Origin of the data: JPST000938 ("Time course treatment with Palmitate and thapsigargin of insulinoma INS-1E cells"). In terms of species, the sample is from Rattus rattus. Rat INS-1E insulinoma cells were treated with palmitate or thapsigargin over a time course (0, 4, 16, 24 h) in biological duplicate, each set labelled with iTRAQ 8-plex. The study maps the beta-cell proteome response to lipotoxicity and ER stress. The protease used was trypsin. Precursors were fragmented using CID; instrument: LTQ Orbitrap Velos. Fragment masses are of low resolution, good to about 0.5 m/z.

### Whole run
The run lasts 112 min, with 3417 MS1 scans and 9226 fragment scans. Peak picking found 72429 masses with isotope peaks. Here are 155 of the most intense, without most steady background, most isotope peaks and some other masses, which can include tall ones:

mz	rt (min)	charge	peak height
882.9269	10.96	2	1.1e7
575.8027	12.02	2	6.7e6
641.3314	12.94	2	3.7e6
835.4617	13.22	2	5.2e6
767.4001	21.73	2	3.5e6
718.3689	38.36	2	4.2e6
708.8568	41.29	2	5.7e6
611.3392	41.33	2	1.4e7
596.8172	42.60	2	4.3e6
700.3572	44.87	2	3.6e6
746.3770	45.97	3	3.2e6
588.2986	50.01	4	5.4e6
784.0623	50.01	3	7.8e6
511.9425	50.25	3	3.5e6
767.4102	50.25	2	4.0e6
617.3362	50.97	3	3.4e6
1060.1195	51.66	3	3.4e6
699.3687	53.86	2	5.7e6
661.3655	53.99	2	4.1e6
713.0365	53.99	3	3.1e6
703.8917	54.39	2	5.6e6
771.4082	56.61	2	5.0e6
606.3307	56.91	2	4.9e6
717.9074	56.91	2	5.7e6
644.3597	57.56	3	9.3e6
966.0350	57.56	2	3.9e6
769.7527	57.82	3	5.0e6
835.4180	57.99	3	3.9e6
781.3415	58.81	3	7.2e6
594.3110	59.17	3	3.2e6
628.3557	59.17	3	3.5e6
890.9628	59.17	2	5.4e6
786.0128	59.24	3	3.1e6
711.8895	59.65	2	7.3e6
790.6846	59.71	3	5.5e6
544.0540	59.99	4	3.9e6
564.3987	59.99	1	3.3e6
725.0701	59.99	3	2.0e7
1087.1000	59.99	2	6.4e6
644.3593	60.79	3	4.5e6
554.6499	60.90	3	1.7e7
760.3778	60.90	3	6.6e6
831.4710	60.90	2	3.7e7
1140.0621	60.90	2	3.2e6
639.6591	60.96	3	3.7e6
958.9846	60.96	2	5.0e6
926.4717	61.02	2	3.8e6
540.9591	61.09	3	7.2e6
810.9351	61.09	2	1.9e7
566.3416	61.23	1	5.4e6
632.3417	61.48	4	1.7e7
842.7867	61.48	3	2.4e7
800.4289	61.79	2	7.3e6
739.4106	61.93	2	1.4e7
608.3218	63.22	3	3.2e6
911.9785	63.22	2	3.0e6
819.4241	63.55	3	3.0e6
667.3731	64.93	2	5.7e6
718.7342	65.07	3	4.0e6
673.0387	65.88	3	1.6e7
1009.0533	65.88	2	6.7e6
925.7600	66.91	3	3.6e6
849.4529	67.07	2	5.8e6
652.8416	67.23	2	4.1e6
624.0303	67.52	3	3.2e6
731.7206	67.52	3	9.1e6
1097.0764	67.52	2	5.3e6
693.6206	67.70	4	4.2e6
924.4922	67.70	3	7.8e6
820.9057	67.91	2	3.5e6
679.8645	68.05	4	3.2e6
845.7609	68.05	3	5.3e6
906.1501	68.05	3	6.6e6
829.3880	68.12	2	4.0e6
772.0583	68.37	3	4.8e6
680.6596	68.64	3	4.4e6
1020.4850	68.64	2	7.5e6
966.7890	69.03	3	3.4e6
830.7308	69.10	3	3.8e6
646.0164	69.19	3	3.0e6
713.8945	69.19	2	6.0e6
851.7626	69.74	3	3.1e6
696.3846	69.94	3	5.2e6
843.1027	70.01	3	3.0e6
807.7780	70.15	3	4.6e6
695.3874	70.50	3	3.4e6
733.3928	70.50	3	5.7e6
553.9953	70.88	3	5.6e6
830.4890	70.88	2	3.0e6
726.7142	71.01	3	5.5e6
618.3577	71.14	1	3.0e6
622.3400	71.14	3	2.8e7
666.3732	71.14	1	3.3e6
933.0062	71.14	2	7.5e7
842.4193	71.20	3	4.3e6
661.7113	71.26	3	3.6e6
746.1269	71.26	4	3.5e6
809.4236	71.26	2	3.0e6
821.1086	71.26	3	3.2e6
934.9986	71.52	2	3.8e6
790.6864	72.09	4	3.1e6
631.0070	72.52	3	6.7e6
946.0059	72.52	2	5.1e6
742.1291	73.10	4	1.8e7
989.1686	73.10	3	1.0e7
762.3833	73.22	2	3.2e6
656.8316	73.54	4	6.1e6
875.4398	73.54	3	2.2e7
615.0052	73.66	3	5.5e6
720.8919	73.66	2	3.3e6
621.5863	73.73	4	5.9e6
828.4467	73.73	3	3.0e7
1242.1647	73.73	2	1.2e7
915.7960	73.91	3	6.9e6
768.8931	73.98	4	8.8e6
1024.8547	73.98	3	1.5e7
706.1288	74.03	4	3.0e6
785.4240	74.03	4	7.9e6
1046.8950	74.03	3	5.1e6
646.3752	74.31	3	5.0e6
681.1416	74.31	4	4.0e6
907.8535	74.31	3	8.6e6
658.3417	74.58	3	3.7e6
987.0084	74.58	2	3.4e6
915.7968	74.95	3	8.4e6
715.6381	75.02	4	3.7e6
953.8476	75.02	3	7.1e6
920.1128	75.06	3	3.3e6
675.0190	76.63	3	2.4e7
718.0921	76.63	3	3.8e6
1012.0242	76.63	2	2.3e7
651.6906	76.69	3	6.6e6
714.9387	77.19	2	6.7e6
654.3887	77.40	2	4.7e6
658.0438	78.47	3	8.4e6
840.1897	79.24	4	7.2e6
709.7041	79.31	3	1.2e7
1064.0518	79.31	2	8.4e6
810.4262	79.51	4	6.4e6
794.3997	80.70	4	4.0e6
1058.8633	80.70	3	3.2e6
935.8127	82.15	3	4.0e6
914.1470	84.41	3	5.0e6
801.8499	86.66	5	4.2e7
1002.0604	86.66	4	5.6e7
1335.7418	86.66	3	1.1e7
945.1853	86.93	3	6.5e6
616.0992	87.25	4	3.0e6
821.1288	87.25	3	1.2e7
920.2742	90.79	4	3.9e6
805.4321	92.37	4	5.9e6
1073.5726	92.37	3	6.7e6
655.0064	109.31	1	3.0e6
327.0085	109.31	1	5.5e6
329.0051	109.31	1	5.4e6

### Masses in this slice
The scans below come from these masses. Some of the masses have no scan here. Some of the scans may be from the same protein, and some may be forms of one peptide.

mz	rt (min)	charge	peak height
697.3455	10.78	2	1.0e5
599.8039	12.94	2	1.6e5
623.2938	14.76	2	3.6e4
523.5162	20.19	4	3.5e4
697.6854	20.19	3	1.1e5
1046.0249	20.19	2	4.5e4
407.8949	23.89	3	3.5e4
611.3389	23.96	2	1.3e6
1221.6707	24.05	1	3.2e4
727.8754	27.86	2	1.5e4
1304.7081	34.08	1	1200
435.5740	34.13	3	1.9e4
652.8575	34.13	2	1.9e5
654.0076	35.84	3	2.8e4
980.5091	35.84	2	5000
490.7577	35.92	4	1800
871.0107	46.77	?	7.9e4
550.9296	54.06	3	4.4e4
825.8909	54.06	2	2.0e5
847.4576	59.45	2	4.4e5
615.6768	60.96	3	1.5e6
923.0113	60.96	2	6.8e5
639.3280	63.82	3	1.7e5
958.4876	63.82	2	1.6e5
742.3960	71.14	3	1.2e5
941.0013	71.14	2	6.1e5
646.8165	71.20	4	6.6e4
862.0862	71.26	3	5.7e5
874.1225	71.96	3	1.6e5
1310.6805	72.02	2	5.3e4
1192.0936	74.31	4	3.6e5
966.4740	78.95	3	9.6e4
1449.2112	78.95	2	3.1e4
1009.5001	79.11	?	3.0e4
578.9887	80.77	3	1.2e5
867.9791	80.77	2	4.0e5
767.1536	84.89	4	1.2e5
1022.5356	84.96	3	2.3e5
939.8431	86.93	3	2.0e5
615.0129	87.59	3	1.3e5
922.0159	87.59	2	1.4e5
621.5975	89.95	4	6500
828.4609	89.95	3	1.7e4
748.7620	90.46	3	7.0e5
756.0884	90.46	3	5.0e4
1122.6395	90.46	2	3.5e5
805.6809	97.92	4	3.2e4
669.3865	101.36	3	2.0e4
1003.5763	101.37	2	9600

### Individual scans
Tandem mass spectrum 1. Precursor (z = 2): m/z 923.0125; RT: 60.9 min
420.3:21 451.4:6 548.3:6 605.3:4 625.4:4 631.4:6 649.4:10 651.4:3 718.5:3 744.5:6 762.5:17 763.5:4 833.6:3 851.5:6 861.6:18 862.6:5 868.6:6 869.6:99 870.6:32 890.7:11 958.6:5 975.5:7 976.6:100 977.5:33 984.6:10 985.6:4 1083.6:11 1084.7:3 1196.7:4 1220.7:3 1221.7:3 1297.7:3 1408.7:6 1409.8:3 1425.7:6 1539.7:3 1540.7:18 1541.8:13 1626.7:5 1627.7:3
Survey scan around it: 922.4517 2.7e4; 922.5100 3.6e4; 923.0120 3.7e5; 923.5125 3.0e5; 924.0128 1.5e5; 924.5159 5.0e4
Sequences that fit:
1) [iTRAQ8plex]-DQTIVDPFSSK[iTRAQ8plex] - 99%
From: Structural maintenance of chromosomes protein 3 (Smc3, P97690, Rattus norvegicus)
Assignments: 451.4 y1; 625.4 y3; 869.6 y5; 984.6 y6; 1083.6 y7; 1196.7 y8; 1297.7 y9; 1425.7 y10; 420.3 b1; 548.3 b2; 649.4 b3; 762.5 b4; 861.6 b5; 976.6 b6; 1220.7 b8; 851.5 y5-H2O; 1408.7 y10-NH3; 631.4 b3-H2O; 744.5 b4-H2O; 958.6 b6-H2O; 833.6 a5; 763.5 b4 isotope; 862.6 b5 isotope; 870.6 y5 isotope; 977.5 b6 isotope; 985.6 y6 isotope; 1084.7 y7 isotope; 1409.8 y10-NH3 isotope

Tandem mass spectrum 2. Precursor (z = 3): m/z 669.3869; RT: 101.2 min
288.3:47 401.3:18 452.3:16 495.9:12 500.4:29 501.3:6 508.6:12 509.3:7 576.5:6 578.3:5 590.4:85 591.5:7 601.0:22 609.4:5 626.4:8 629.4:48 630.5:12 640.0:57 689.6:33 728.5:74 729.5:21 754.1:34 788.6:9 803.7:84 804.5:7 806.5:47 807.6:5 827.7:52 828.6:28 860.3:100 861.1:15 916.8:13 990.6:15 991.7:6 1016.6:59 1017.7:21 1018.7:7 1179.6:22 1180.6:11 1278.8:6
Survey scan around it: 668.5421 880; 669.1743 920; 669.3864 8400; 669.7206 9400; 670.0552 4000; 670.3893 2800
Sequences that fit:
1) [iTRAQ8plex]-SGELDPLYVVEVLLR - 99%
From: Exosome RNA helicase MTR4 (Mtrex, A0A8I5ZXU0, Rattus norvegicus)
Assignments: 288.3 y2; 401.3 y3; 500.4 y4; 629.4 y5; 728.5 y6; 827.7 y7; 990.6 y8; 495.9 y8++; 601.0 y10++; 578.3 b3; 806.5 b5; 452.3 b6++; 1016.6 b7; 508.6 b7++; 1179.6 b8; 590.4 b8++; 1278.8 b9; 640.0 b9++; 689.6 b10++; 754.1 b11++; 803.7 b12++; 860.3 b13++; 916.8 b14++; 501.3 y4 isotope; 630.5 y5 isotope; 729.5 y6 isotope; 807.6 b5 isotope; 828.6 y7 isotope; 991.7 y8 isotope; 1017.7 b7 isotope; 1180.6 b8 isotope

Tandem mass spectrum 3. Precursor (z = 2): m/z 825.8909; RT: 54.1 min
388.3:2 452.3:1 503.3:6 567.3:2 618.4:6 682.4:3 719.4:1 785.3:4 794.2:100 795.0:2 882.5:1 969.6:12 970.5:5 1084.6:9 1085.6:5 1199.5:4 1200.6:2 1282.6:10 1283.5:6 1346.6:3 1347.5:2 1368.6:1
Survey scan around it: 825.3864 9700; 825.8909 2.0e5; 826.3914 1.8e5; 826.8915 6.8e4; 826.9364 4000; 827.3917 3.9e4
Sequences that fit:
1) [iTRAQ8plex]-M[Oxidation]DDSYC[Carbamidomethyl]LSALR - 90%
From: Gse1 coiled-coil protein (Gse1, A0A8I6AG34, Rattus norvegicus)
Assignments: 719.4 y6; 882.5 y7; 969.6 y8; 1084.6 y9; 1199.5 y10; 452.3 b1; 567.3 b2; 682.4 b3; 1346.6 b9-NH3; 970.5 y8 isotope; 1085.6 y9 isotope; 1200.6 y10 isotope; 1347.5 b9-NH3 isotope

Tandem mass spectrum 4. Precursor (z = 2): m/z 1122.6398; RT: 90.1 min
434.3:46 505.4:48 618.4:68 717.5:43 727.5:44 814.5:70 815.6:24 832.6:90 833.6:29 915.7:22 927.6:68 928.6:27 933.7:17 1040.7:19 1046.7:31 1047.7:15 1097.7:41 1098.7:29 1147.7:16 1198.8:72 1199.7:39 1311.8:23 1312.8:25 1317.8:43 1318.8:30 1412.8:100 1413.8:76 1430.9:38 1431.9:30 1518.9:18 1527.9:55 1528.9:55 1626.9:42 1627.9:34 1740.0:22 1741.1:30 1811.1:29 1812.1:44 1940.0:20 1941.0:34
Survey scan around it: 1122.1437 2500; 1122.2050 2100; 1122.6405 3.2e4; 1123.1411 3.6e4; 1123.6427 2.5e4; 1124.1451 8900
Sequences that fit:
1) [iTRAQ8plex]-EALVDTLTGILSPVQEVR - 99%
From: Importin 9 (Ipo9, D4A857, Rattus norvegicus)
Assignments: 727.5 y6; 814.5 y7; 927.6 y8; 1040.7 y9; 1097.7 y10; 1198.8 y11; 1311.8 y12; 1412.8 y13; 1527.9 y14; 1626.9 y15; 1740.0 y16; 1811.1 y17; 434.3 b1; 505.4 b2; 618.4 b3; 717.5 b4; 832.6 b5; 933.7 b6; 1046.7 b7; 1147.7 b8; 1317.8 b10; 1430.9 b11; 915.7 b6-H2O; 815.6 y7 isotope; 833.6 b5 isotope; 928.6 y8 isotope; 1047.7 b7 isotope; 1098.7 y10 isotope; 1199.7 y11 isotope; 1318.8 b10 isotope; 1413.8 y13 isotope; 1431.9 b11 isotope; 1528.9 y14 isotope; 1627.9 y15 isotope; 1741.1 y16 isotope

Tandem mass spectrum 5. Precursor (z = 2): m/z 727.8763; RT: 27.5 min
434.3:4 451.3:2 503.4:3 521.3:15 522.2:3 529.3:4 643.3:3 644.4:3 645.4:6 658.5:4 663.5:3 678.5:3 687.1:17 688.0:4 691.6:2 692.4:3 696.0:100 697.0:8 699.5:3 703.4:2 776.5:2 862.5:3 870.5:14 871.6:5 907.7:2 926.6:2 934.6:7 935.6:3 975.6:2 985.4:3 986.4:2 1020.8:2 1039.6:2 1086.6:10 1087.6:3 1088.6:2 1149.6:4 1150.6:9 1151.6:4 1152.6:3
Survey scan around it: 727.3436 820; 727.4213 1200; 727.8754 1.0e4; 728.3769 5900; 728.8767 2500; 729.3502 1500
Sequences that fit:
1) [iTRAQ8plex]-TDM[Oxidation]EEIIQR - 90%
From: Polyadenylate-binding protein-interacting protein 1 (Paip1, A0A0G2JVP5, Rattus norvegicus)
Assignments: 529.3 y4; 658.5 y5; 934.6 y7; 521.3 b2; 926.6 b5; 1039.6 b6; 1152.6 b7; 503.4 b2-H2O; 522.2 b2 isotope; 935.6 y7 isotope

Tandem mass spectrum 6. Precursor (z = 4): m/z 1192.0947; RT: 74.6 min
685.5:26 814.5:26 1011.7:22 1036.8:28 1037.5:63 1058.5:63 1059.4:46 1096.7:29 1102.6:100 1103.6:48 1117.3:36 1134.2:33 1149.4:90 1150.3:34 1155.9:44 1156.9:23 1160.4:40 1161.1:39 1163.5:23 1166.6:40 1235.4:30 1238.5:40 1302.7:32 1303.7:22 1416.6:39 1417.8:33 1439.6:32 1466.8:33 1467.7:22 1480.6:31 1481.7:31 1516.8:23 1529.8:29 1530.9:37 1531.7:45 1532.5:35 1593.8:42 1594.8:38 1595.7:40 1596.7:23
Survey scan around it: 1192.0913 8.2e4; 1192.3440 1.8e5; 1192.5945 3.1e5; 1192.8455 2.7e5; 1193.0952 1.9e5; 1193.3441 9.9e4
Sequences that fit:
1) [iTRAQ8plex]-M[Oxidation]NLSEEVDLEDYVARPDK[iTRAQ8plex]ISGADINSIC[Carbamidomethyl]QESGM[Oxidation]LAVR - 60%
From: 26S proteasome regulatory subunit 6B (Psmc4, Q63570, Rattus norvegicus), if the peptide is right
Assignments: 1166.6 y10; 1480.6 y13; 1593.8 y14; 1235.4 y20++; 1238.5 b8; 1149.4 b17++; 1058.5 b23+++; 1134.2 b25+++; 1481.7 y13 isotope; 1594.8 y14 isotope

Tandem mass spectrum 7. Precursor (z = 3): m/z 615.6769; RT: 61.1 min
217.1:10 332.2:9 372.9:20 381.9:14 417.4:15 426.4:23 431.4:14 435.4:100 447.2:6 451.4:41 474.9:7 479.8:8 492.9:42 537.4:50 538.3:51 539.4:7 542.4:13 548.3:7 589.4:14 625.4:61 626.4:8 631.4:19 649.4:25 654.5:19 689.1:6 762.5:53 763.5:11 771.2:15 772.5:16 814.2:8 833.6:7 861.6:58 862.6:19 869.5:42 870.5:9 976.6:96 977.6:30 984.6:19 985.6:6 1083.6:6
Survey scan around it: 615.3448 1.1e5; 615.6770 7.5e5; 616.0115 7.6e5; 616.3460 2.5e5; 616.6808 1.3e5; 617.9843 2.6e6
Same neutral mass as scan 1, at another charge and at about the same time. Shared peaks include scan 1's b4, b5, b6, y1, y3, y5, y6 and y7.
Sequences that fit:
1) [iTRAQ8plex]-DQTIVDPFSSK[iTRAQ8plex] - 99%
From: Structural maintenance of chromosomes protein 3 (Smc3, P97690, Rattus norvegicus)
Assignments: 451.4 y1; 538.3 y2; 625.4 y3; 772.5 y4; 869.5 y5; 435.4 y5++; 984.6 y6; 492.9 y6++; 1083.6 y7; 542.4 y7++; 548.3 b2; 762.5 b4; 381.9 b4++; 861.6 b5; 431.4 b5++; 976.6 b6; 537.4 b7++; 654.5 b9++; 426.4 y5-H2O++; 631.4 b3-H2O; 479.8 b6-H2O++; 689.1 b10-H2O++; 649.4 b3 or y9++; 539.4 y2 isotope; 626.4 y3 isotope; 763.5 b4 isotope; 862.6 b5 isotope; 870.5 y5 isotope; 977.6 b6 isotope; 985.6 y6 isotope

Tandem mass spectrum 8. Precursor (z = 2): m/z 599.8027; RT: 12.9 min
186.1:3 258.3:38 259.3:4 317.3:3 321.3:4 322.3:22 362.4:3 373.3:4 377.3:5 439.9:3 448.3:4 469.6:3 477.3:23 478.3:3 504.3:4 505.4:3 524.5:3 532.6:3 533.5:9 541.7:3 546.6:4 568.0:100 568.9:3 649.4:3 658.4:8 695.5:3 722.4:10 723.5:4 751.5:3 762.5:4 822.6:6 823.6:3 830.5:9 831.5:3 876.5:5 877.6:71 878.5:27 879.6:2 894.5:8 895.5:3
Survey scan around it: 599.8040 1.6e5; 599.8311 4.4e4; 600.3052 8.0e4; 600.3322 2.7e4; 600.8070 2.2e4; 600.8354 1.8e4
Sequences that fit:
1) [iTRAQ8plex]-GDTALDM[Oxidation]R - 95%
From: DNA repair protein RAD50 (Rad50, Q9JIL8, Rattus norvegicus)
Assignments: 322.3 y2; 722.4 y6; 362.4 b1; 477.3 b2; 649.4 b4; 762.5 b5; 877.6 b6; 478.3 b2 isotope; 723.5 y6 isotope; 878.5 b6 isotope

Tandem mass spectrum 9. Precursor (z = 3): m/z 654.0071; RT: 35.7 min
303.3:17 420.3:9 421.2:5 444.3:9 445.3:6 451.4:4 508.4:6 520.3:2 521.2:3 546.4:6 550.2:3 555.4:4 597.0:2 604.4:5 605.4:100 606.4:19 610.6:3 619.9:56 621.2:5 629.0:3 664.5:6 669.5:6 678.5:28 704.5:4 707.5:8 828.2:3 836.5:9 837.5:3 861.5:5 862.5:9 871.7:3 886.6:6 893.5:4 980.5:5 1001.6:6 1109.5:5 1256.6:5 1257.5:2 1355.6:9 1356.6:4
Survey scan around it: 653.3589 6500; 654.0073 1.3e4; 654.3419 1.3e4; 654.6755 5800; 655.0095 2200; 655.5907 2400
Sequences that fit:
1) [iTRAQ8plex]-DTSVEGSEM[Oxidation]VPGK[iTRAQ8plex] - 99%
From: Regulator of chromosome condensation 1 (Rcc1, A0A8I6AEW5, Rattus norvegicus)
Assignments: 451.4 y1; 508.4 y2; 605.4 y3; 303.3 y3++; 704.5 y4; 420.3 b1; 521.2 b2; 707.5 b4; 836.5 b5; 893.5 b6; 1109.5 b8; 555.4 b8++; 1256.6 b9; 629.0 b9++; 1355.6 b10; 678.5 b10++; 546.4 b8-H2O++; 619.9 b9-H2O++; 606.4 y3 isotope; 837.5 b5 isotope; 1257.5 b9 isotope; 1356.6 b10 isotope

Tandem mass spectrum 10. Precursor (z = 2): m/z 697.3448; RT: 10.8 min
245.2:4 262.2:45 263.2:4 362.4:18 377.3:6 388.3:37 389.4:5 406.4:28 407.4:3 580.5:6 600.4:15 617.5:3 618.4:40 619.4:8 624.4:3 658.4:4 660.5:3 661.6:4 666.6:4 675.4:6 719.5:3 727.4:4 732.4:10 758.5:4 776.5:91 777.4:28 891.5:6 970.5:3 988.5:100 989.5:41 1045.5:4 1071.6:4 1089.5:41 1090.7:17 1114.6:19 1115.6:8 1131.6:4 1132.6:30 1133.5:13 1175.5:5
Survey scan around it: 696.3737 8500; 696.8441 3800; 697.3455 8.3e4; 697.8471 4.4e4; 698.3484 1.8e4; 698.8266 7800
Sequences that fit:
1) [iTRAQ8plex]-TPDTPNSDSR - 99%
From: Serine/threonine-protein kinase N2 (Pkn2, O08874, Rattus norvegicus)
Assignments: 262.2 y2; 377.3 y3; 675.4 y6; 776.5 y7; 891.5 y8; 988.5 y9; 406.4 b1; 618.4 b3; 719.5 b4; 1132.6 b8; 245.2 y2-NH3; 658.4 y6-NH3; 758.5 y7-H2O; 970.5 y9-H2O; 600.4 b3-H2O; 1114.6 b8-H2O; 407.4 b1 isotope; 619.4 b3 isotope; 777.4 y7 isotope; 989.5 y9 isotope; 1133.5 b8 isotope

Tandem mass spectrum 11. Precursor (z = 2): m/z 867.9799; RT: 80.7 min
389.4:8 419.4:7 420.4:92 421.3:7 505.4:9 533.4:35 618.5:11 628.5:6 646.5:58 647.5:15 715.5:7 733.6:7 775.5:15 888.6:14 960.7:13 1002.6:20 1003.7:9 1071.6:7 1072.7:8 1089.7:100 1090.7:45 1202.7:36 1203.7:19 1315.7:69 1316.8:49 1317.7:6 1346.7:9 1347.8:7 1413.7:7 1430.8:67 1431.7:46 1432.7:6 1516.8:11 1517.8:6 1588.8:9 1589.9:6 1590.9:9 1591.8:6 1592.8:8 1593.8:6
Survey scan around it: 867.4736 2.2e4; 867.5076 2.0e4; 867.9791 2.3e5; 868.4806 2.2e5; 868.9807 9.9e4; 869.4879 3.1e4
Sequences that fit:
1) [iTRAQ8plex]-DLLSNLEQEITR - 99%
From: mRNA export factor GLE1 (Gle1, Q4KLN4, Rattus norvegicus)
Assignments: 389.4 y3; 775.5 y6; 888.6 y7; 1002.6 y8; 1089.7 y9; 1202.7 y10; 1315.7 y11; 420.4 b1; 533.4 b2; 733.6 b4; 960.7 b6; 1346.7 b9; 715.5 b4-H2O; 1072.7 b7-NH3; 505.4 a2; 618.5 a3; 646.5 y5 or b3; 421.3 b1 isotope; 1003.7 y8 isotope; 1090.7 y9 isotope; 1203.7 y10 isotope; 1316.8 y11 isotope; 1347.8 b9 isotope

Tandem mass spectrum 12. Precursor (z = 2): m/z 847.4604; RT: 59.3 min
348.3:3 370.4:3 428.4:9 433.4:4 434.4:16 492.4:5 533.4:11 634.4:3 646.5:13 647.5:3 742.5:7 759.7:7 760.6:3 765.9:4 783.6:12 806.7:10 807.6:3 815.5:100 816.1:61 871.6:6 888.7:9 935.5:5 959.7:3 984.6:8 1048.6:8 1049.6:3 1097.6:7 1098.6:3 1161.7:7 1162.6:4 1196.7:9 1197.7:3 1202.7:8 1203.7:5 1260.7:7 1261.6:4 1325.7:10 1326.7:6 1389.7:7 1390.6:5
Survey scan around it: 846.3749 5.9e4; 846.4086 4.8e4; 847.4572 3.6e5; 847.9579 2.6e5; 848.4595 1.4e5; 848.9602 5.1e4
Sequences that fit:
1) [iTRAQ8plex]-EVLLEAQDM[Oxidation]AVR - 99%
From: Large ribosomal subunit protein uL22m (Mrpl22, P0C2C0, Rattus norvegicus)
Assignments: 492.4 y4; 935.5 y8; 1048.6 y9; 1161.7 y10; 1260.7 y11; 434.4 b1; 533.4 b2; 646.5 b3; 759.7 b4; 888.7 b5; 959.7 b6; 1202.7 b8; 871.6 b5-NH3; 647.5 b3 isotope; 760.6 b4 isotope; 1049.6 y9 isotope; 1162.6 y10 isotope; 1203.7 b8 isotope; 1261.6 y11 isotope

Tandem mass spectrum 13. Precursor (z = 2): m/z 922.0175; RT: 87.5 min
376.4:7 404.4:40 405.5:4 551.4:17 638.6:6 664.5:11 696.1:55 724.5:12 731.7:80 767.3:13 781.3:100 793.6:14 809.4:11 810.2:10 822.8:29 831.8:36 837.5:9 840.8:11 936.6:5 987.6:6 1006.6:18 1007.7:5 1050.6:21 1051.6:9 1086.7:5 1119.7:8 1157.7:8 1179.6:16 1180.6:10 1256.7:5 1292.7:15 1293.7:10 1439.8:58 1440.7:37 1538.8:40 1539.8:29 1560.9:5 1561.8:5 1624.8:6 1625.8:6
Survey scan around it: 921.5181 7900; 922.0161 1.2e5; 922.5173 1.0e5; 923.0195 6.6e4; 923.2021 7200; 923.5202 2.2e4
Sequences that fit:
1) [iTRAQ8plex]-VFLENVIRDAVTY - 99%
From: Histone H4 (H4c2, P62804, Rattus norvegicus)
Assignments: 724.5 y6; 837.5 y7; 936.6 y8; 1050.6 y9; 1179.6 y10; 1292.7 y11; 1439.8 y12; 404.4 b1; 551.4 b2; 664.5 b3; 793.6 b4; 1006.6 b6; 1119.7 b7; 696.1 b9++; 731.7 b10++; 1560.9 b11; 781.3 b11++; 831.8 b12++; 376.4 a1; 405.5 b1 isotope; 1007.7 b6 isotope; 1051.6 y9 isotope; 1180.6 y10 isotope; 1293.7 y11 isotope; 1440.7 y12 isotope; 1561.8 b11 isotope

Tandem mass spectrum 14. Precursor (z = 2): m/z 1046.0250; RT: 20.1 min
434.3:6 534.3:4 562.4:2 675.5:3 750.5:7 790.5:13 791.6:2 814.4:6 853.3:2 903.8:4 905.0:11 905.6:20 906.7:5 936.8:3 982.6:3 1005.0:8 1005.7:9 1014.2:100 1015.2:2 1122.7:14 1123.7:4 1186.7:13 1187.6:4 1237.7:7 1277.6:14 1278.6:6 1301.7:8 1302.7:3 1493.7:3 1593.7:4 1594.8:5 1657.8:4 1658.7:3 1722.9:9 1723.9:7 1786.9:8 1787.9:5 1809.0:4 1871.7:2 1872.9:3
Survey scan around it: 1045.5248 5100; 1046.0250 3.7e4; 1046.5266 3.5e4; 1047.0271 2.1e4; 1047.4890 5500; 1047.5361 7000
Sequences that fit:
1) [iTRAQ8plex]-EGALDDTRDSEM[Oxidation]K[iTRAQ8plex] - 99%
From: Clusterin (Clu, P05371, Rattus norvegicus)
Assignments: 814.4 y4; 1186.7 y7; 1301.7 y8; 1657.8 y12; 562.4 b3; 675.5 b4; 790.5 b5; 905.6 b6; 1277.6 b9; 1493.7 b11; 791.6 b5 isotope; 906.7 b6 isotope; 1187.6 y7 isotope; 1278.6 b9 isotope; 1302.7 y8 isotope; 1658.7 y12 isotope

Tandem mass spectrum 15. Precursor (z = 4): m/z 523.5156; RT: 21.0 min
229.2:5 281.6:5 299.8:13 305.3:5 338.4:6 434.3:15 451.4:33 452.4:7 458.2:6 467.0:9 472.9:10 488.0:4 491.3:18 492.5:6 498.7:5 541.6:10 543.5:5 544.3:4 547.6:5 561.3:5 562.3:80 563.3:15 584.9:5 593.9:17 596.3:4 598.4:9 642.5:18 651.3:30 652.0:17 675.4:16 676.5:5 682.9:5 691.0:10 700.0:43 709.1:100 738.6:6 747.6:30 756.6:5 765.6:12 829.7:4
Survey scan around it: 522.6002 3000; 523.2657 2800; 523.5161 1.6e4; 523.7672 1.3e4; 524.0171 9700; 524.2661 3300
Sequences that fit:
1) [iTRAQ8plex]-EGALDDTRDSEM[Oxidation]K[iTRAQ8plex] - 99%
From: Clusterin (Clu, P05371, Rattus norvegicus)
Assignments: 451.4 y1; 598.4 y2; 299.8 y2++; 543.5 y6++; 593.9 y7++; 651.3 y8++; 709.1 y9++; 472.9 y9+++; 765.6 y10++; 829.7 y12++; 491.3 b2; 562.3 b3; 675.4 b4; 682.9 b10++; 747.6 b11++; 584.9 y7-H2O++; 642.5 y8-H2O++; 700.0 y9-H2O++; 434.3 b1 or y1-NH3; 452.4 y1 isotope; 492.5 b2 isotope; 563.3 b3 isotope; 676.5 b4 isotope

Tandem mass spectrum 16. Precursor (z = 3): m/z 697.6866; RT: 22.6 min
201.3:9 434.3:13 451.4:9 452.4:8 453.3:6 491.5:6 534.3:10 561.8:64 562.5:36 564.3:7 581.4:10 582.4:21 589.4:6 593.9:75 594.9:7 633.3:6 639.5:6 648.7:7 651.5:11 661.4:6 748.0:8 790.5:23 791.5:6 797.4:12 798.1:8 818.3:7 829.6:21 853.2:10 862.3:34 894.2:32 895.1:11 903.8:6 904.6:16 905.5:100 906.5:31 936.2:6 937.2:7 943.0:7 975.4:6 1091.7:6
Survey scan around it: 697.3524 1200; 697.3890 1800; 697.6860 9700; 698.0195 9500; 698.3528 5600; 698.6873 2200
Same neutral mass as scan 14, at another charge, but 3 min later. Shared peaks include scan 14's b3, b5 and b6.
Sequences that fit:
1) [iTRAQ8plex]-EGALDDTRDSEM[Oxidation]K[iTRAQ8plex] - 99%
From: Clusterin (Clu, P05371, Rattus norvegicus)
Assignments: 451.4 y1; 593.9 y7++; 651.5 y8++; 829.6 y12++; 434.3 b1; 491.5 b2; 562.5 b3; 790.5 b5; 905.5 b6; 639.5 b9++; 581.4 y2-NH3; 791.5 b5 isotope; 906.5 b6 isotope

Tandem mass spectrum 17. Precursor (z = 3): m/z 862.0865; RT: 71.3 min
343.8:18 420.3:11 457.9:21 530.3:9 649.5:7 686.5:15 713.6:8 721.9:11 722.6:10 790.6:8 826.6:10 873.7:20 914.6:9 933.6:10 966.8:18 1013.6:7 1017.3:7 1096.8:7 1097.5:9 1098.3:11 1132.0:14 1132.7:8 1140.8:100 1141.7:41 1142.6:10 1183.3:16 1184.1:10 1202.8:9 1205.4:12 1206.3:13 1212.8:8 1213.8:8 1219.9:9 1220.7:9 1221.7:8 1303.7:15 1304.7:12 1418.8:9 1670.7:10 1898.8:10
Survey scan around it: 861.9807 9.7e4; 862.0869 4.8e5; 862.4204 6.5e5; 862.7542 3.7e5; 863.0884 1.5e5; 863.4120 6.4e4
Sequences that fit:
1) [iTRAQ8plex]-SC[Carbamidomethyl]TGESSENGLEDIDRILER - 99%
From: Ribosome quality control complex subunit TCF25 (Tcf25, A0A8I6ASZ5, Rattus norvegicus)
Assignments: 530.3 y4; 686.5 y5; 343.8 y5++; 914.6 y7; 457.9 y7++; 721.9 y12++; 873.7 y15++; 966.8 y17++; 1017.3 y18++; 1097.5 y19++; 420.3 b5++; 1013.6 b7; 1670.7 b13; 1898.8 b15; 1205.4 b19++; 1140.8 y9-H2O or b18++

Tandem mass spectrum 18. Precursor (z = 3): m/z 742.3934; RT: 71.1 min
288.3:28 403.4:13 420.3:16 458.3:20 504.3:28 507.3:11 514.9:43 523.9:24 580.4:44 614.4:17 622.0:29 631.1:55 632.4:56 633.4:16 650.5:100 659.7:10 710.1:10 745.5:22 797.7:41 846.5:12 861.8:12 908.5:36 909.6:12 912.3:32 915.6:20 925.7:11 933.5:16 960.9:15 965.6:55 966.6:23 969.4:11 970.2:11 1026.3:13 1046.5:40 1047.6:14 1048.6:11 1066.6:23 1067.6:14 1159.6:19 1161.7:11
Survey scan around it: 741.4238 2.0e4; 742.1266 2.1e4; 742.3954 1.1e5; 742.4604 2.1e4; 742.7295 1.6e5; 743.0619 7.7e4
Sequences that fit:
1) [iTRAQ8plex]-DSPNQSLLTGYIQTDLR - 99%
From: StAR-related lipid transfer protein 4 (Stard4, D3Z9I9, Rattus norvegicus)
Assignments: 288.3 y2; 403.4 y3; 504.3 y4; 632.4 y5; 745.5 y6; 908.5 y7; 965.6 y8; 1066.6 y9; 420.3 b1; 507.3 b2; 846.5 b5; 933.5 b6; 1046.5 b7; 523.9 b7++; 1159.6 b8; 580.4 b8++; 631.1 b9++; 659.7 b10++; 797.7 b12++; 861.8 b13++; 912.3 b14++; 969.4 b15++; 1026.3 b16++; 614.4 y5-H2O; 1161.7 y10-H2O; 915.6 b6-H2O; 622.0 b9-H2O++; 650.5 b10-H2O++; 633.4 y5 isotope; 909.6 y7 isotope; 966.6 y8 isotope; 1047.6 b7 isotope; 1067.6 y9 isotope

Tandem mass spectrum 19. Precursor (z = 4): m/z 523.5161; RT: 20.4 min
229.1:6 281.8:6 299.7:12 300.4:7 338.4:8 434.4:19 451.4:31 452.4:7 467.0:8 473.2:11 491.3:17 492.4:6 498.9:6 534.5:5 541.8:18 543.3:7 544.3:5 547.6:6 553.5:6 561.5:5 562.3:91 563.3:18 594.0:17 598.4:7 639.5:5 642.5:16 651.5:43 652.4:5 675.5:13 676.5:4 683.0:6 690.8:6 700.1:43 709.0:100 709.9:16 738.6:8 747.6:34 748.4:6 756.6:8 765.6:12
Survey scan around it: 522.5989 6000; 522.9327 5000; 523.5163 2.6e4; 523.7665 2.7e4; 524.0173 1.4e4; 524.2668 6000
The same precursor as scan 15. Shared peaks include scan 15's y1, y2, y2++, y6++, y7++, y8++, y9++ and y10++.
Sequences that fit:
1) [iTRAQ8plex]-EGALDDTRDSEM[Oxidation]K[iTRAQ8plex] - 99%
From: Clusterin (Clu, P05371, Rattus norvegicus)
Assignments: 451.4 y1; 598.4 y2; 299.7 y2++; 543.3 y6++; 594.0 y7++; 651.5 y8++; 709.0 y9++; 765.6 y10++; 491.3 b2; 562.3 b3; 675.5 b4; 639.5 b9++; 683.0 b10++; 747.6 b11++; 642.5 y8-H2O++; 700.1 y9-H2O++; 738.6 b11-H2O++; 434.4 b1 or y1-NH3; 473.2 y9+++ or b2-H2O; 452.4 y1 isotope; 492.4 b2 isotope; 563.3 b3 isotope; 676.5 b4 isotope

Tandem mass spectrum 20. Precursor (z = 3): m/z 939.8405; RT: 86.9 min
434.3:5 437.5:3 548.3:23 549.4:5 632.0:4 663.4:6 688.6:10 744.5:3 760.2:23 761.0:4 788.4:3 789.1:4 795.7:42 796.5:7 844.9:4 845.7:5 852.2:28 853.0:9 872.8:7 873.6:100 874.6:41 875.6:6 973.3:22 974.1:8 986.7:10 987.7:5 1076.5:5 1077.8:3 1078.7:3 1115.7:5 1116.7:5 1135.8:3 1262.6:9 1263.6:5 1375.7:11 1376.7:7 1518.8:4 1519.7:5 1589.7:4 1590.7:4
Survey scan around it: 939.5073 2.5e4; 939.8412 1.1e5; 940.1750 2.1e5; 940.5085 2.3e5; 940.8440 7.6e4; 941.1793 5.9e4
Sequences that fit: no confident match

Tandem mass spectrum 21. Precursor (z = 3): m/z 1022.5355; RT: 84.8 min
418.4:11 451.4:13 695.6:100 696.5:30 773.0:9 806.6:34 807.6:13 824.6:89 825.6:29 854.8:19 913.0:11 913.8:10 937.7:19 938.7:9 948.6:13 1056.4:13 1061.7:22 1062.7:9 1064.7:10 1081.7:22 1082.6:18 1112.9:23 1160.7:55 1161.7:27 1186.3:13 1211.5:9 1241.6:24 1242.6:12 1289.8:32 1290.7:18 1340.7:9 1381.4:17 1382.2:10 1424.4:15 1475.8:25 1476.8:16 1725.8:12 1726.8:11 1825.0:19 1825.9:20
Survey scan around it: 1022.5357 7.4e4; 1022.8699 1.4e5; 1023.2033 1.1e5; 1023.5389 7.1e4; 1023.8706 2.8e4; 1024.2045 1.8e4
Sequences that fit:
1) [iTRAQ8plex]-ISSLDQLVEGESYVC[Carbamidomethyl]GSIEPFK[iTRAQ8plex] - 99%
From: Serine/threonine-protein kinase DCLK1 (Dclk1, A0A8I5ZWQ8, Rattus norvegicus)
Assignments: 451.4 y1; 695.6 y3; 824.6 y4; 937.7 y5; 1081.7 y7; 1241.6 y8; 1340.7 y9; 418.4 b1; 948.6 b6; 1061.7 b7; 1160.7 b8; 1289.8 b9; 1475.8 b11; 1725.8 b13; 1825.0 b14; 913.0 b14++; 1186.3 b19++; 806.6 y4-H2O; 773.0 b12-H2O++; 854.8 b13-H2O++; 1056.4 b17-H2O++; 1112.9 b18-H2O++; 696.5 y3 isotope; 807.6 y4-H2O isotope; 825.6 y4 isotope; 938.7 y5 isotope; 1062.7 b7 isotope; 1082.6 y7 isotope; 1161.7 b8 isotope; 1242.6 y8 isotope; 1290.7 b9 isotope; 1476.8 b11 isotope; 1726.8 b13 isotope; 1825.9 b14 isotope

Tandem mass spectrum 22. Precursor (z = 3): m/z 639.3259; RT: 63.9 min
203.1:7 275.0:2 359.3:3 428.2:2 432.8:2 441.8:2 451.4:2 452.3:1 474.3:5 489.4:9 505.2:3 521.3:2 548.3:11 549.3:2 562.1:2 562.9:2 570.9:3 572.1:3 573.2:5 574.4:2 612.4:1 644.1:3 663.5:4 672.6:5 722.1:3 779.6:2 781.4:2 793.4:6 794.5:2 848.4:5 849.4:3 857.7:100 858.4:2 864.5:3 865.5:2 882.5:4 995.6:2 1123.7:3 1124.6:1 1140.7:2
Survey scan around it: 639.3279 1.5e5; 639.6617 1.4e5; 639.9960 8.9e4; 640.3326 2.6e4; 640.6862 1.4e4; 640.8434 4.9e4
Sequences that fit:
1) [iTRAQ8plex]-AEEFTLQYGVDRPS - 99%
From: Ubiquitin/ISG15-conjugating enzyme E2 L6 (Ube2l6, Q4V8J2, Rattus norvegicus)
Assignments: 203.1 y2; 359.3 y3; 474.3 y4; 793.4 y7; 505.2 b2; 781.4 b4; 882.5 b5; 995.6 b6; 1123.7 b7; 644.1 b8++; 672.6 b9++; 722.1 b10++; 857.7 b12++; 864.5 b5-H2O; 489.4 b6-H2O++; 663.5 b9-H2O++; 794.5 y7 isotope; 865.5 b5-H2O isotope; 1124.6 b7 isotope

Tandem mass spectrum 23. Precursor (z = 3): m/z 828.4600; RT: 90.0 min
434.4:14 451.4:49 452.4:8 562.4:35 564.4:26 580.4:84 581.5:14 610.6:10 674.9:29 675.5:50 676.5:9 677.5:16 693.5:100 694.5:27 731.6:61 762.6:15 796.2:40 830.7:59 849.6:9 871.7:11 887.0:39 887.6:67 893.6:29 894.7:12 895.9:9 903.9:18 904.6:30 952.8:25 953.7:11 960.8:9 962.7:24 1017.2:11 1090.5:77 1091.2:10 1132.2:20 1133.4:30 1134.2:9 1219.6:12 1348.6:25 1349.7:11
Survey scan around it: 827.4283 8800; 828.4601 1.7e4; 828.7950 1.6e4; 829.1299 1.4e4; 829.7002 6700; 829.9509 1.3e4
Sequences that fit:
1) [iTRAQ8plex]-EQLSSLQEELESLLEK[iTRAQ8plex] - 99%
From: Transcription initiation factor TFIID subunit 7 (Taf7, A0A8I6ABH9, Rattus norvegicus)
Assignments: 451.4 y1; 580.4 y2; 693.5 y3; 893.6 y5; 562.4 b2; 675.5 b3; 762.6 b4; 849.6 b5; 962.7 b6; 1219.6 b8; 610.6 b8++; 1348.6 b9; 674.9 b9++; 731.6 b10++; 796.2 b11++; 1017.2 b15++; 830.7 b12-H2O++; 887.0 b13-H2O++; 434.4 b1 or y1-NH3; 952.8 b14++ or y14-H2O++; 452.4 y1 isotope; 581.5 y2 isotope; 694.5 y3 isotope; 894.7 y5 isotope; 1349.7 b9 isotope

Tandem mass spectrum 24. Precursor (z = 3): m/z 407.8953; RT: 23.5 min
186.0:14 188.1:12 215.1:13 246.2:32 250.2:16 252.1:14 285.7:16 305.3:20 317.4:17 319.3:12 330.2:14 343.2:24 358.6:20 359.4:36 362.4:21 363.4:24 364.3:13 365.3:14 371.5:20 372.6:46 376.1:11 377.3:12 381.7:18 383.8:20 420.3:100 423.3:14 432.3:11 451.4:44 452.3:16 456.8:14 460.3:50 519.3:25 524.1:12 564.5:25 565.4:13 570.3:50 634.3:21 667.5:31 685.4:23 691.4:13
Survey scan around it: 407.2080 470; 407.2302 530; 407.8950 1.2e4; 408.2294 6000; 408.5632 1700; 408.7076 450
Sequences that fit:
1) [iTRAQ8plex]-DVDGATLAR - 99%
From: Alpha-internexin (Ina, P23565, Rattus norvegicus)
Assignments: 246.2 y2; 359.4 y3; 460.3 y4; 420.3 b1; 519.3 b2; 634.3 b3; 691.4 b4; 381.7 b5++; 432.3 b6++; 423.3 b6-H2O++

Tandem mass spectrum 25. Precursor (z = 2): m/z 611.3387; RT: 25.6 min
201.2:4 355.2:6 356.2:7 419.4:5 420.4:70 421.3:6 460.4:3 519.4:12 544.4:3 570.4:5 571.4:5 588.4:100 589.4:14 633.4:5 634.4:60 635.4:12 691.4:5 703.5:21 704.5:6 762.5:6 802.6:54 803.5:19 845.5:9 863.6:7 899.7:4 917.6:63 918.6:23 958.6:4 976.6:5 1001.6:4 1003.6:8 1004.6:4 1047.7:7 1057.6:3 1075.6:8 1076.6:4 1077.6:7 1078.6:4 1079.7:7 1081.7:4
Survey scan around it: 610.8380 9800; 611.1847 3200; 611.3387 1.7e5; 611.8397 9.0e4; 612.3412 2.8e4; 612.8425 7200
Same neutral mass as scan 24, at another charge, but 2 min later. The peaks in common include that scan's b1, b2, b3, b4 and y4.
Sequences that fit:
1) [iTRAQ8plex]-DVDGATLAR - 99%
From: Alpha-internexin (Ina, P23565, Rattus norvegicus)
Assignments: 460.4 y4; 588.4 y6; 703.5 y7; 802.6 y8; 420.4 b1; 519.4 b2; 634.4 b3; 691.4 b4; 762.5 b5; 863.6 b6; 976.6 b7; 1047.7 b8; 570.4 y6-H2O; 845.5 b6-H2O; 958.6 b7-H2O; 421.3 b1 isotope; 589.4 y6 isotope; 635.4 b3 isotope; 704.5 y7 isotope; 803.5 y8 isotope

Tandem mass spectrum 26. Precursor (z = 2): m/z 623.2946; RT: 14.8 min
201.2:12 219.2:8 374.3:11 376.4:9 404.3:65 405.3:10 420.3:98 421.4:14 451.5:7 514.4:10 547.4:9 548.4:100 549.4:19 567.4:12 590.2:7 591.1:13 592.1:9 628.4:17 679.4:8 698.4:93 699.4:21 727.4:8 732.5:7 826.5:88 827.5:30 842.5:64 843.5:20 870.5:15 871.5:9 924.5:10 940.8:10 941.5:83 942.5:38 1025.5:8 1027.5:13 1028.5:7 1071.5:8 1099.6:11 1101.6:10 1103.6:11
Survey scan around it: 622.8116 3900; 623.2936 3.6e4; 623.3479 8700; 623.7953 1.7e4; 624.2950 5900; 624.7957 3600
Sequences that fit:
1) [iTRAQ8plex]-DFC[Carbamidomethyl]DTQR - 95%
From: Nitric oxide synthase, inducible (Nos2, Q06518, Rattus norvegicus)
Assignments: 404.3 y3; 679.4 y5; 826.5 y6; 420.3 b1; 567.4 b2; 727.4 b3; 842.5 b4; 1071.5 b6; 405.3 y3 isotope; 421.4 b1 isotope; 827.5 y6 isotope; 843.5 b4 isotope

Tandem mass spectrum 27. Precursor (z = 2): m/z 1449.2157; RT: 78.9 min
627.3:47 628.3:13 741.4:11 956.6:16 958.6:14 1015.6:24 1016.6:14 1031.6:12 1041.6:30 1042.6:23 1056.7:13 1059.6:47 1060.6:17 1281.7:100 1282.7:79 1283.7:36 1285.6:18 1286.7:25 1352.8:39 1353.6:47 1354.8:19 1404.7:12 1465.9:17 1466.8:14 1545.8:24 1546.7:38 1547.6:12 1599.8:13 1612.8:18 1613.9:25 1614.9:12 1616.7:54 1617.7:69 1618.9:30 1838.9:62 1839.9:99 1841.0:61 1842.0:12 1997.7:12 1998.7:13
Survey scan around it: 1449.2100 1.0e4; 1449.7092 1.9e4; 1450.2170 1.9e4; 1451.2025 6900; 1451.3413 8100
Sequences that fit:
1) [iTRAQ8plex]-TSTFC[Carbamidomethyl]GTPEFLAPEVLTDTSYTR - 90%
From: Serine/threonine-protein kinase N1 (Pkn1, Q63433, Rattus norvegicus)
Assignments: 627.3 y5; 956.6 y8; 1281.7 y11; 1352.8 y12; 1465.9 y13; 1612.8 y14; 1838.9 y16; 741.4 b4; 958.6 b6; 1059.6 b7; 1285.6 b9; 1545.8 b11; 1616.7 b12; 1041.6 b7-H2O; 1031.6 a7; 1404.7 a10; 628.3 y5 isotope; 1042.6 b7-H2O isotope; 1060.6 b7 isotope; 1282.7 y11 isotope; 1466.8 y13 isotope

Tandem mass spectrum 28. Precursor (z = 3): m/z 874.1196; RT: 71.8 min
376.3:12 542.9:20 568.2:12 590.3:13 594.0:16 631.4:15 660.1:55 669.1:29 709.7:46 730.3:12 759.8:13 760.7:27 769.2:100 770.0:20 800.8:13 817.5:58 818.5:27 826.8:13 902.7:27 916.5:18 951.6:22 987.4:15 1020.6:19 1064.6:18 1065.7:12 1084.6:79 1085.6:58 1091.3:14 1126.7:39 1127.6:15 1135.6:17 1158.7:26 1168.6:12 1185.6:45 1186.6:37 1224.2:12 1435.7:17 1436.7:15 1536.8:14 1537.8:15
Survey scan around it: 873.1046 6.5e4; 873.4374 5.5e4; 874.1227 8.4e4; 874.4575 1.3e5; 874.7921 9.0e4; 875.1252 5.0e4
Sequences that fit:
1) [iTRAQ8plex]-AEM[Oxidation]IDALANSVTPAVSVNNEVR - 99%
From: Transcription initiation factor TFIID subunit 2 (Taf2, F1LNY6, Rattus norvegicus)
Assignments: 631.4 y5; 730.3 y6; 916.5 y8; 987.4 y9; 1084.6 y10; 542.9 y10++; 1185.6 y11; 376.3 b1; 951.6 b6; 1064.6 b7; 1135.6 b8; 669.1 b10++; 1435.7 b11; 1536.8 b12; 769.2 b12++; 902.7 b15++; 1168.6 y11-NH3; 709.7 b11-H2O++; 817.5 y7 or b13++; 1065.7 b7 isotope; 1085.6 y10 isotope; 1186.6 y11 isotope; 1436.7 b11 isotope; 1537.8 b12 isotope

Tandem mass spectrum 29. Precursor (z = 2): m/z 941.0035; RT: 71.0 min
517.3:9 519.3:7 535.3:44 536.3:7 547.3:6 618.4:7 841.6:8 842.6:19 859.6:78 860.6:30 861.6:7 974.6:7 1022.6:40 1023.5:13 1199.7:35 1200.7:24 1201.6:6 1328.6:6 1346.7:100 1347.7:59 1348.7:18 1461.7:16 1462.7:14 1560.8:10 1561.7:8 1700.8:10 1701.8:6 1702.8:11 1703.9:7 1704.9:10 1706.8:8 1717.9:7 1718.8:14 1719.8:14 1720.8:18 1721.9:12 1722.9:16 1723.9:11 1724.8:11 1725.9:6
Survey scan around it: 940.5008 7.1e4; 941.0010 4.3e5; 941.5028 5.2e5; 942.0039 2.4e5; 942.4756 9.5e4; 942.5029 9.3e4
Sequences that fit:
1) [iTRAQ8plex]-LEALESHPPGELER - 60%
2) [iTRAQ8plex]-IEISC[Carbamidomethyl]ALATEASRR - 10%
From: RAB2, member RAS oncogene family-like (Ralgdsl2, A0ABZ3NN63, Rattus norvegicus), if the peptide is right
Assignments, taking the likeliest candidate: 547.3 b2; 618.4 b3; 1706.8 b13; 842.6 b5-H2O; 519.3 a2

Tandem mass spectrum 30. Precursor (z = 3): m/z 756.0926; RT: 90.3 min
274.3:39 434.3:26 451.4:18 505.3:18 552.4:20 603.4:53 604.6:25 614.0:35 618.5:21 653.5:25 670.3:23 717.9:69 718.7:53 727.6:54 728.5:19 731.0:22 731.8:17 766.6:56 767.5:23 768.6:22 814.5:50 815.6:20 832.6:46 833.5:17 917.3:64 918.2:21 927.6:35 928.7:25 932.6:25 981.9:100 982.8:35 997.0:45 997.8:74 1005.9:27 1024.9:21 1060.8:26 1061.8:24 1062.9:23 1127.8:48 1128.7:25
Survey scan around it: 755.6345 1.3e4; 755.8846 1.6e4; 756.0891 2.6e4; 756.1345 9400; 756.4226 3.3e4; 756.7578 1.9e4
Sequences that fit: unassigned

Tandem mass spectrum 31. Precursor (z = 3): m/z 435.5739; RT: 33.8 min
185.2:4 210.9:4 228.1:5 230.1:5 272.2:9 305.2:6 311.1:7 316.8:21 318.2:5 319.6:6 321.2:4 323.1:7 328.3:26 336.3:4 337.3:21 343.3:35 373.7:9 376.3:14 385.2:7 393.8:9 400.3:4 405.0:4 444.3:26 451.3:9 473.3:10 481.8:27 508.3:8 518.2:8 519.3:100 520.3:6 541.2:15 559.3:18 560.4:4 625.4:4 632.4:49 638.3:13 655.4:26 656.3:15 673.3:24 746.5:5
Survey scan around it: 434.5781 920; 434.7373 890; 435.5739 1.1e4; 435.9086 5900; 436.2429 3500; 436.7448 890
Sequences that fit:
1) [iTRAQ8plex]-DVLNDTAPR - 99%
From: Glutamine--tRNA ligase (Qars1, Q66H61, Rattus norvegicus)
Assignments: 272.2 y2; 343.3 y3; 444.3 y4; 559.3 y5; 673.3 y6; 337.3 y6++; 393.8 y7++; 519.3 b2; 632.4 b3; 316.8 b3++; 746.5 b4; 373.7 b4++; 481.8 b6++; 655.4 y6-H2O; 328.3 y6-H2O++; 508.3 b7-H2O++; 520.3 b2 isotope; 560.4 y5 isotope

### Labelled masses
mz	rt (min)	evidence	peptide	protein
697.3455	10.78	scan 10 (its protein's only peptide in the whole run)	[iTRAQ8plex]-TPDTPNSDSR	Pkn2 (rests on one peptide)
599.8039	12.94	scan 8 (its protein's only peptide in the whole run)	[iTRAQ8plex]-GDTALDM[Oxidation]R	Rad50 (rests on one peptide)
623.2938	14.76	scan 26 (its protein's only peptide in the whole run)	[iTRAQ8plex]-DFC[Carbamidomethyl]DTQR	Nos2 (rests on one peptide)
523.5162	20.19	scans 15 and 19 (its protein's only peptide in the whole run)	[iTRAQ8plex]-EGALDDTRDSEM[Oxidation]K[iTRAQ8plex]	Clu (rests on one peptide)
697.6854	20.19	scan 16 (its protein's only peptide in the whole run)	[iTRAQ8plex]-EGALDDTRDSEM[Oxidation]K[iTRAQ8plex]	Clu (rests on one peptide)
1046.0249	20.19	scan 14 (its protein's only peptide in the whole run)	[iTRAQ8plex]-EGALDDTRDSEM[Oxidation]K[iTRAQ8plex]	Clu (rests on one peptide)
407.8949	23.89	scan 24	[iTRAQ8plex]-DVDGATLAR	Ina
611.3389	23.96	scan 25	[iTRAQ8plex]-DVDGATLAR	Ina
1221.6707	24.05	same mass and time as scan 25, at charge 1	[iTRAQ8plex]-DVDGATLAR	Ina
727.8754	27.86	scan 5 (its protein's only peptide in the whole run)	[iTRAQ8plex]-TDM[Oxidation]EEIIQR	Paip1 (rests on one peptide)
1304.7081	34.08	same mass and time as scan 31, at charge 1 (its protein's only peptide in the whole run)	[iTRAQ8plex]-DVLNDTAPR	Qars1 (rests on one peptide)
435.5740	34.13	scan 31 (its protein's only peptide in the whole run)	[iTRAQ8plex]-DVLNDTAPR	Qars1 (rests on one peptide)
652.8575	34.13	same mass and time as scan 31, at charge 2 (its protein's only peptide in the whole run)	[iTRAQ8plex]-DVLNDTAPR	Qars1 (rests on one peptide)
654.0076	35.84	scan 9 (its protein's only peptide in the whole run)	[iTRAQ8plex]-DTSVEGSEM[Oxidation]VPGK[iTRAQ8plex]	Rcc1 (rests on one peptide)
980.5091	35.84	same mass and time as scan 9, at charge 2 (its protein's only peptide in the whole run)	[iTRAQ8plex]-DTSVEGSEM[Oxidation]VPGK[iTRAQ8plex]	Rcc1 (rests on one peptide)
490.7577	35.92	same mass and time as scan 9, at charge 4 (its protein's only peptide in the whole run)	[iTRAQ8plex]-DTSVEGSEM[Oxidation]VPGK[iTRAQ8plex]	Rcc1 (rests on one peptide)
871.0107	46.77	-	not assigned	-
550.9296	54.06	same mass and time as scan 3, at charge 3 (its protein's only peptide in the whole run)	[iTRAQ8plex]-M[Oxidation]DDSYC[Carbamidomethyl]LSALR	Gse1 (rests on one peptide)
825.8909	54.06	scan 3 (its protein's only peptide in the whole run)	[iTRAQ8plex]-M[Oxidation]DDSYC[Carbamidomethyl]LSALR	Gse1 (rests on one peptide)
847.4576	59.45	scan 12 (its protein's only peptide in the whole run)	[iTRAQ8plex]-EVLLEAQDM[Oxidation]AVR	Mrpl22 (rests on one peptide)
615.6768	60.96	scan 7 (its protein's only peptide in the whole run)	[iTRAQ8plex]-DQTIVDPFSSK[iTRAQ8plex]	Smc3 (rests on one peptide)
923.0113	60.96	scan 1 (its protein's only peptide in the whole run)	[iTRAQ8plex]-DQTIVDPFSSK[iTRAQ8plex]	Smc3 (rests on one peptide)
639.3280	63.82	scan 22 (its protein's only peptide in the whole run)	[iTRAQ8plex]-AEEFTLQYGVDRPS	Ube2l6 (rests on one peptide)
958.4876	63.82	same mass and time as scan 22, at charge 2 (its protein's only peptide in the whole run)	[iTRAQ8plex]-AEEFTLQYGVDRPS	Ube2l6 (rests on one peptide)
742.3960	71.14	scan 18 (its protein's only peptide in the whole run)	[iTRAQ8plex]-DSPNQSLLTGYIQTDLR	Stard4 (rests on one peptide)
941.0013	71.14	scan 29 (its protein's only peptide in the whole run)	[iTRAQ8plex]-LEALESHPPGELER (uncertain)	Ralgdsl2, if the peptide is right (rests on one peptide)
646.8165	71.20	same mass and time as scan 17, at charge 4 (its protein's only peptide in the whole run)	[iTRAQ8plex]-SC[Carbamidomethyl]TGESSENGLEDIDRILER	Tcf25 (rests on one peptide)
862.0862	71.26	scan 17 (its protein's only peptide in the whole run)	[iTRAQ8plex]-SC[Carbamidomethyl]TGESSENGLEDIDRILER	Tcf25 (rests on one peptide)
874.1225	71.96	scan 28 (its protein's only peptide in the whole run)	[iTRAQ8plex]-AEM[Oxidation]IDALANSVTPAVSVNNEVR	Taf2 (rests on one peptide)
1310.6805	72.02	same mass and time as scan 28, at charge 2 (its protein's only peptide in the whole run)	[iTRAQ8plex]-AEM[Oxidation]IDALANSVTPAVSVNNEVR	Taf2 (rests on one peptide)
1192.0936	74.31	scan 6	[iTRAQ8plex]-M[Oxidation]NLSEEVDLEDYVARPDK[iTRAQ8plex]ISGADINSIC[Carbamidomethyl]QESGM[Oxidation]LAVR (uncertain)	Psmc4, if the peptide is right
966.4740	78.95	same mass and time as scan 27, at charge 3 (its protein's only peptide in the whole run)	[iTRAQ8plex]-TSTFC[Carbamidomethyl]GTPEFLAPEVLTDTSYTR	Pkn1 (rests on one peptide)
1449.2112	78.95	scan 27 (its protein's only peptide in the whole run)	[iTRAQ8plex]-TSTFC[Carbamidomethyl]GTPEFLAPEVLTDTSYTR	Pkn1 (rests on one peptide)
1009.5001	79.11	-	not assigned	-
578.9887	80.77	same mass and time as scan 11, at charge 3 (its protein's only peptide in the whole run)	[iTRAQ8plex]-DLLSNLEQEITR	Gle1 (rests on one peptide)
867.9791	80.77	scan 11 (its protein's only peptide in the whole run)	[iTRAQ8plex]-DLLSNLEQEITR	Gle1 (rests on one peptide)
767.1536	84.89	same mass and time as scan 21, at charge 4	[iTRAQ8plex]-ISSLDQLVEGESYVC[Carbamidomethyl]GSIEPFK[iTRAQ8plex]	Dclk1
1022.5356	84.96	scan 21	[iTRAQ8plex]-ISSLDQLVEGESYVC[Carbamidomethyl]GSIEPFK[iTRAQ8plex]	Dclk1
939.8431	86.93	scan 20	not assigned	-
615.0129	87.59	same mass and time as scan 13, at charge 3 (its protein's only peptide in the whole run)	[iTRAQ8plex]-VFLENVIRDAVTY	H4c2 (rests on one peptide)
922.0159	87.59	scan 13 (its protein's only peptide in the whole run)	[iTRAQ8plex]-VFLENVIRDAVTY	H4c2 (rests on one peptide)
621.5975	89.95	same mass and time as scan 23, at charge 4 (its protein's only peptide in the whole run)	[iTRAQ8plex]-EQLSSLQEELESLLEK[iTRAQ8plex]	Taf7 (rests on one peptide)
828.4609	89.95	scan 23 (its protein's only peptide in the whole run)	[iTRAQ8plex]-EQLSSLQEELESLLEK[iTRAQ8plex]	Taf7 (rests on one peptide)
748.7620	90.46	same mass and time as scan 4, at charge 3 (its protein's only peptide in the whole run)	[iTRAQ8plex]-EALVDTLTGILSPVQEVR	Ipo9 (rests on one peptide)
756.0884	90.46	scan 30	not assigned	-
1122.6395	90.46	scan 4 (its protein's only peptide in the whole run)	[iTRAQ8plex]-EALVDTLTGILSPVQEVR	Ipo9 (rests on one peptide)
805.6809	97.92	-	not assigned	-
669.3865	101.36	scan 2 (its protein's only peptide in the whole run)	[iTRAQ8plex]-SGELDPLYVVEVLLR	Mtrex (rests on one peptide)
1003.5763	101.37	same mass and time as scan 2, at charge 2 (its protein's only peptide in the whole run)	[iTRAQ8plex]-SGELDPLYVVEVLLR	Mtrex (rests on one peptide)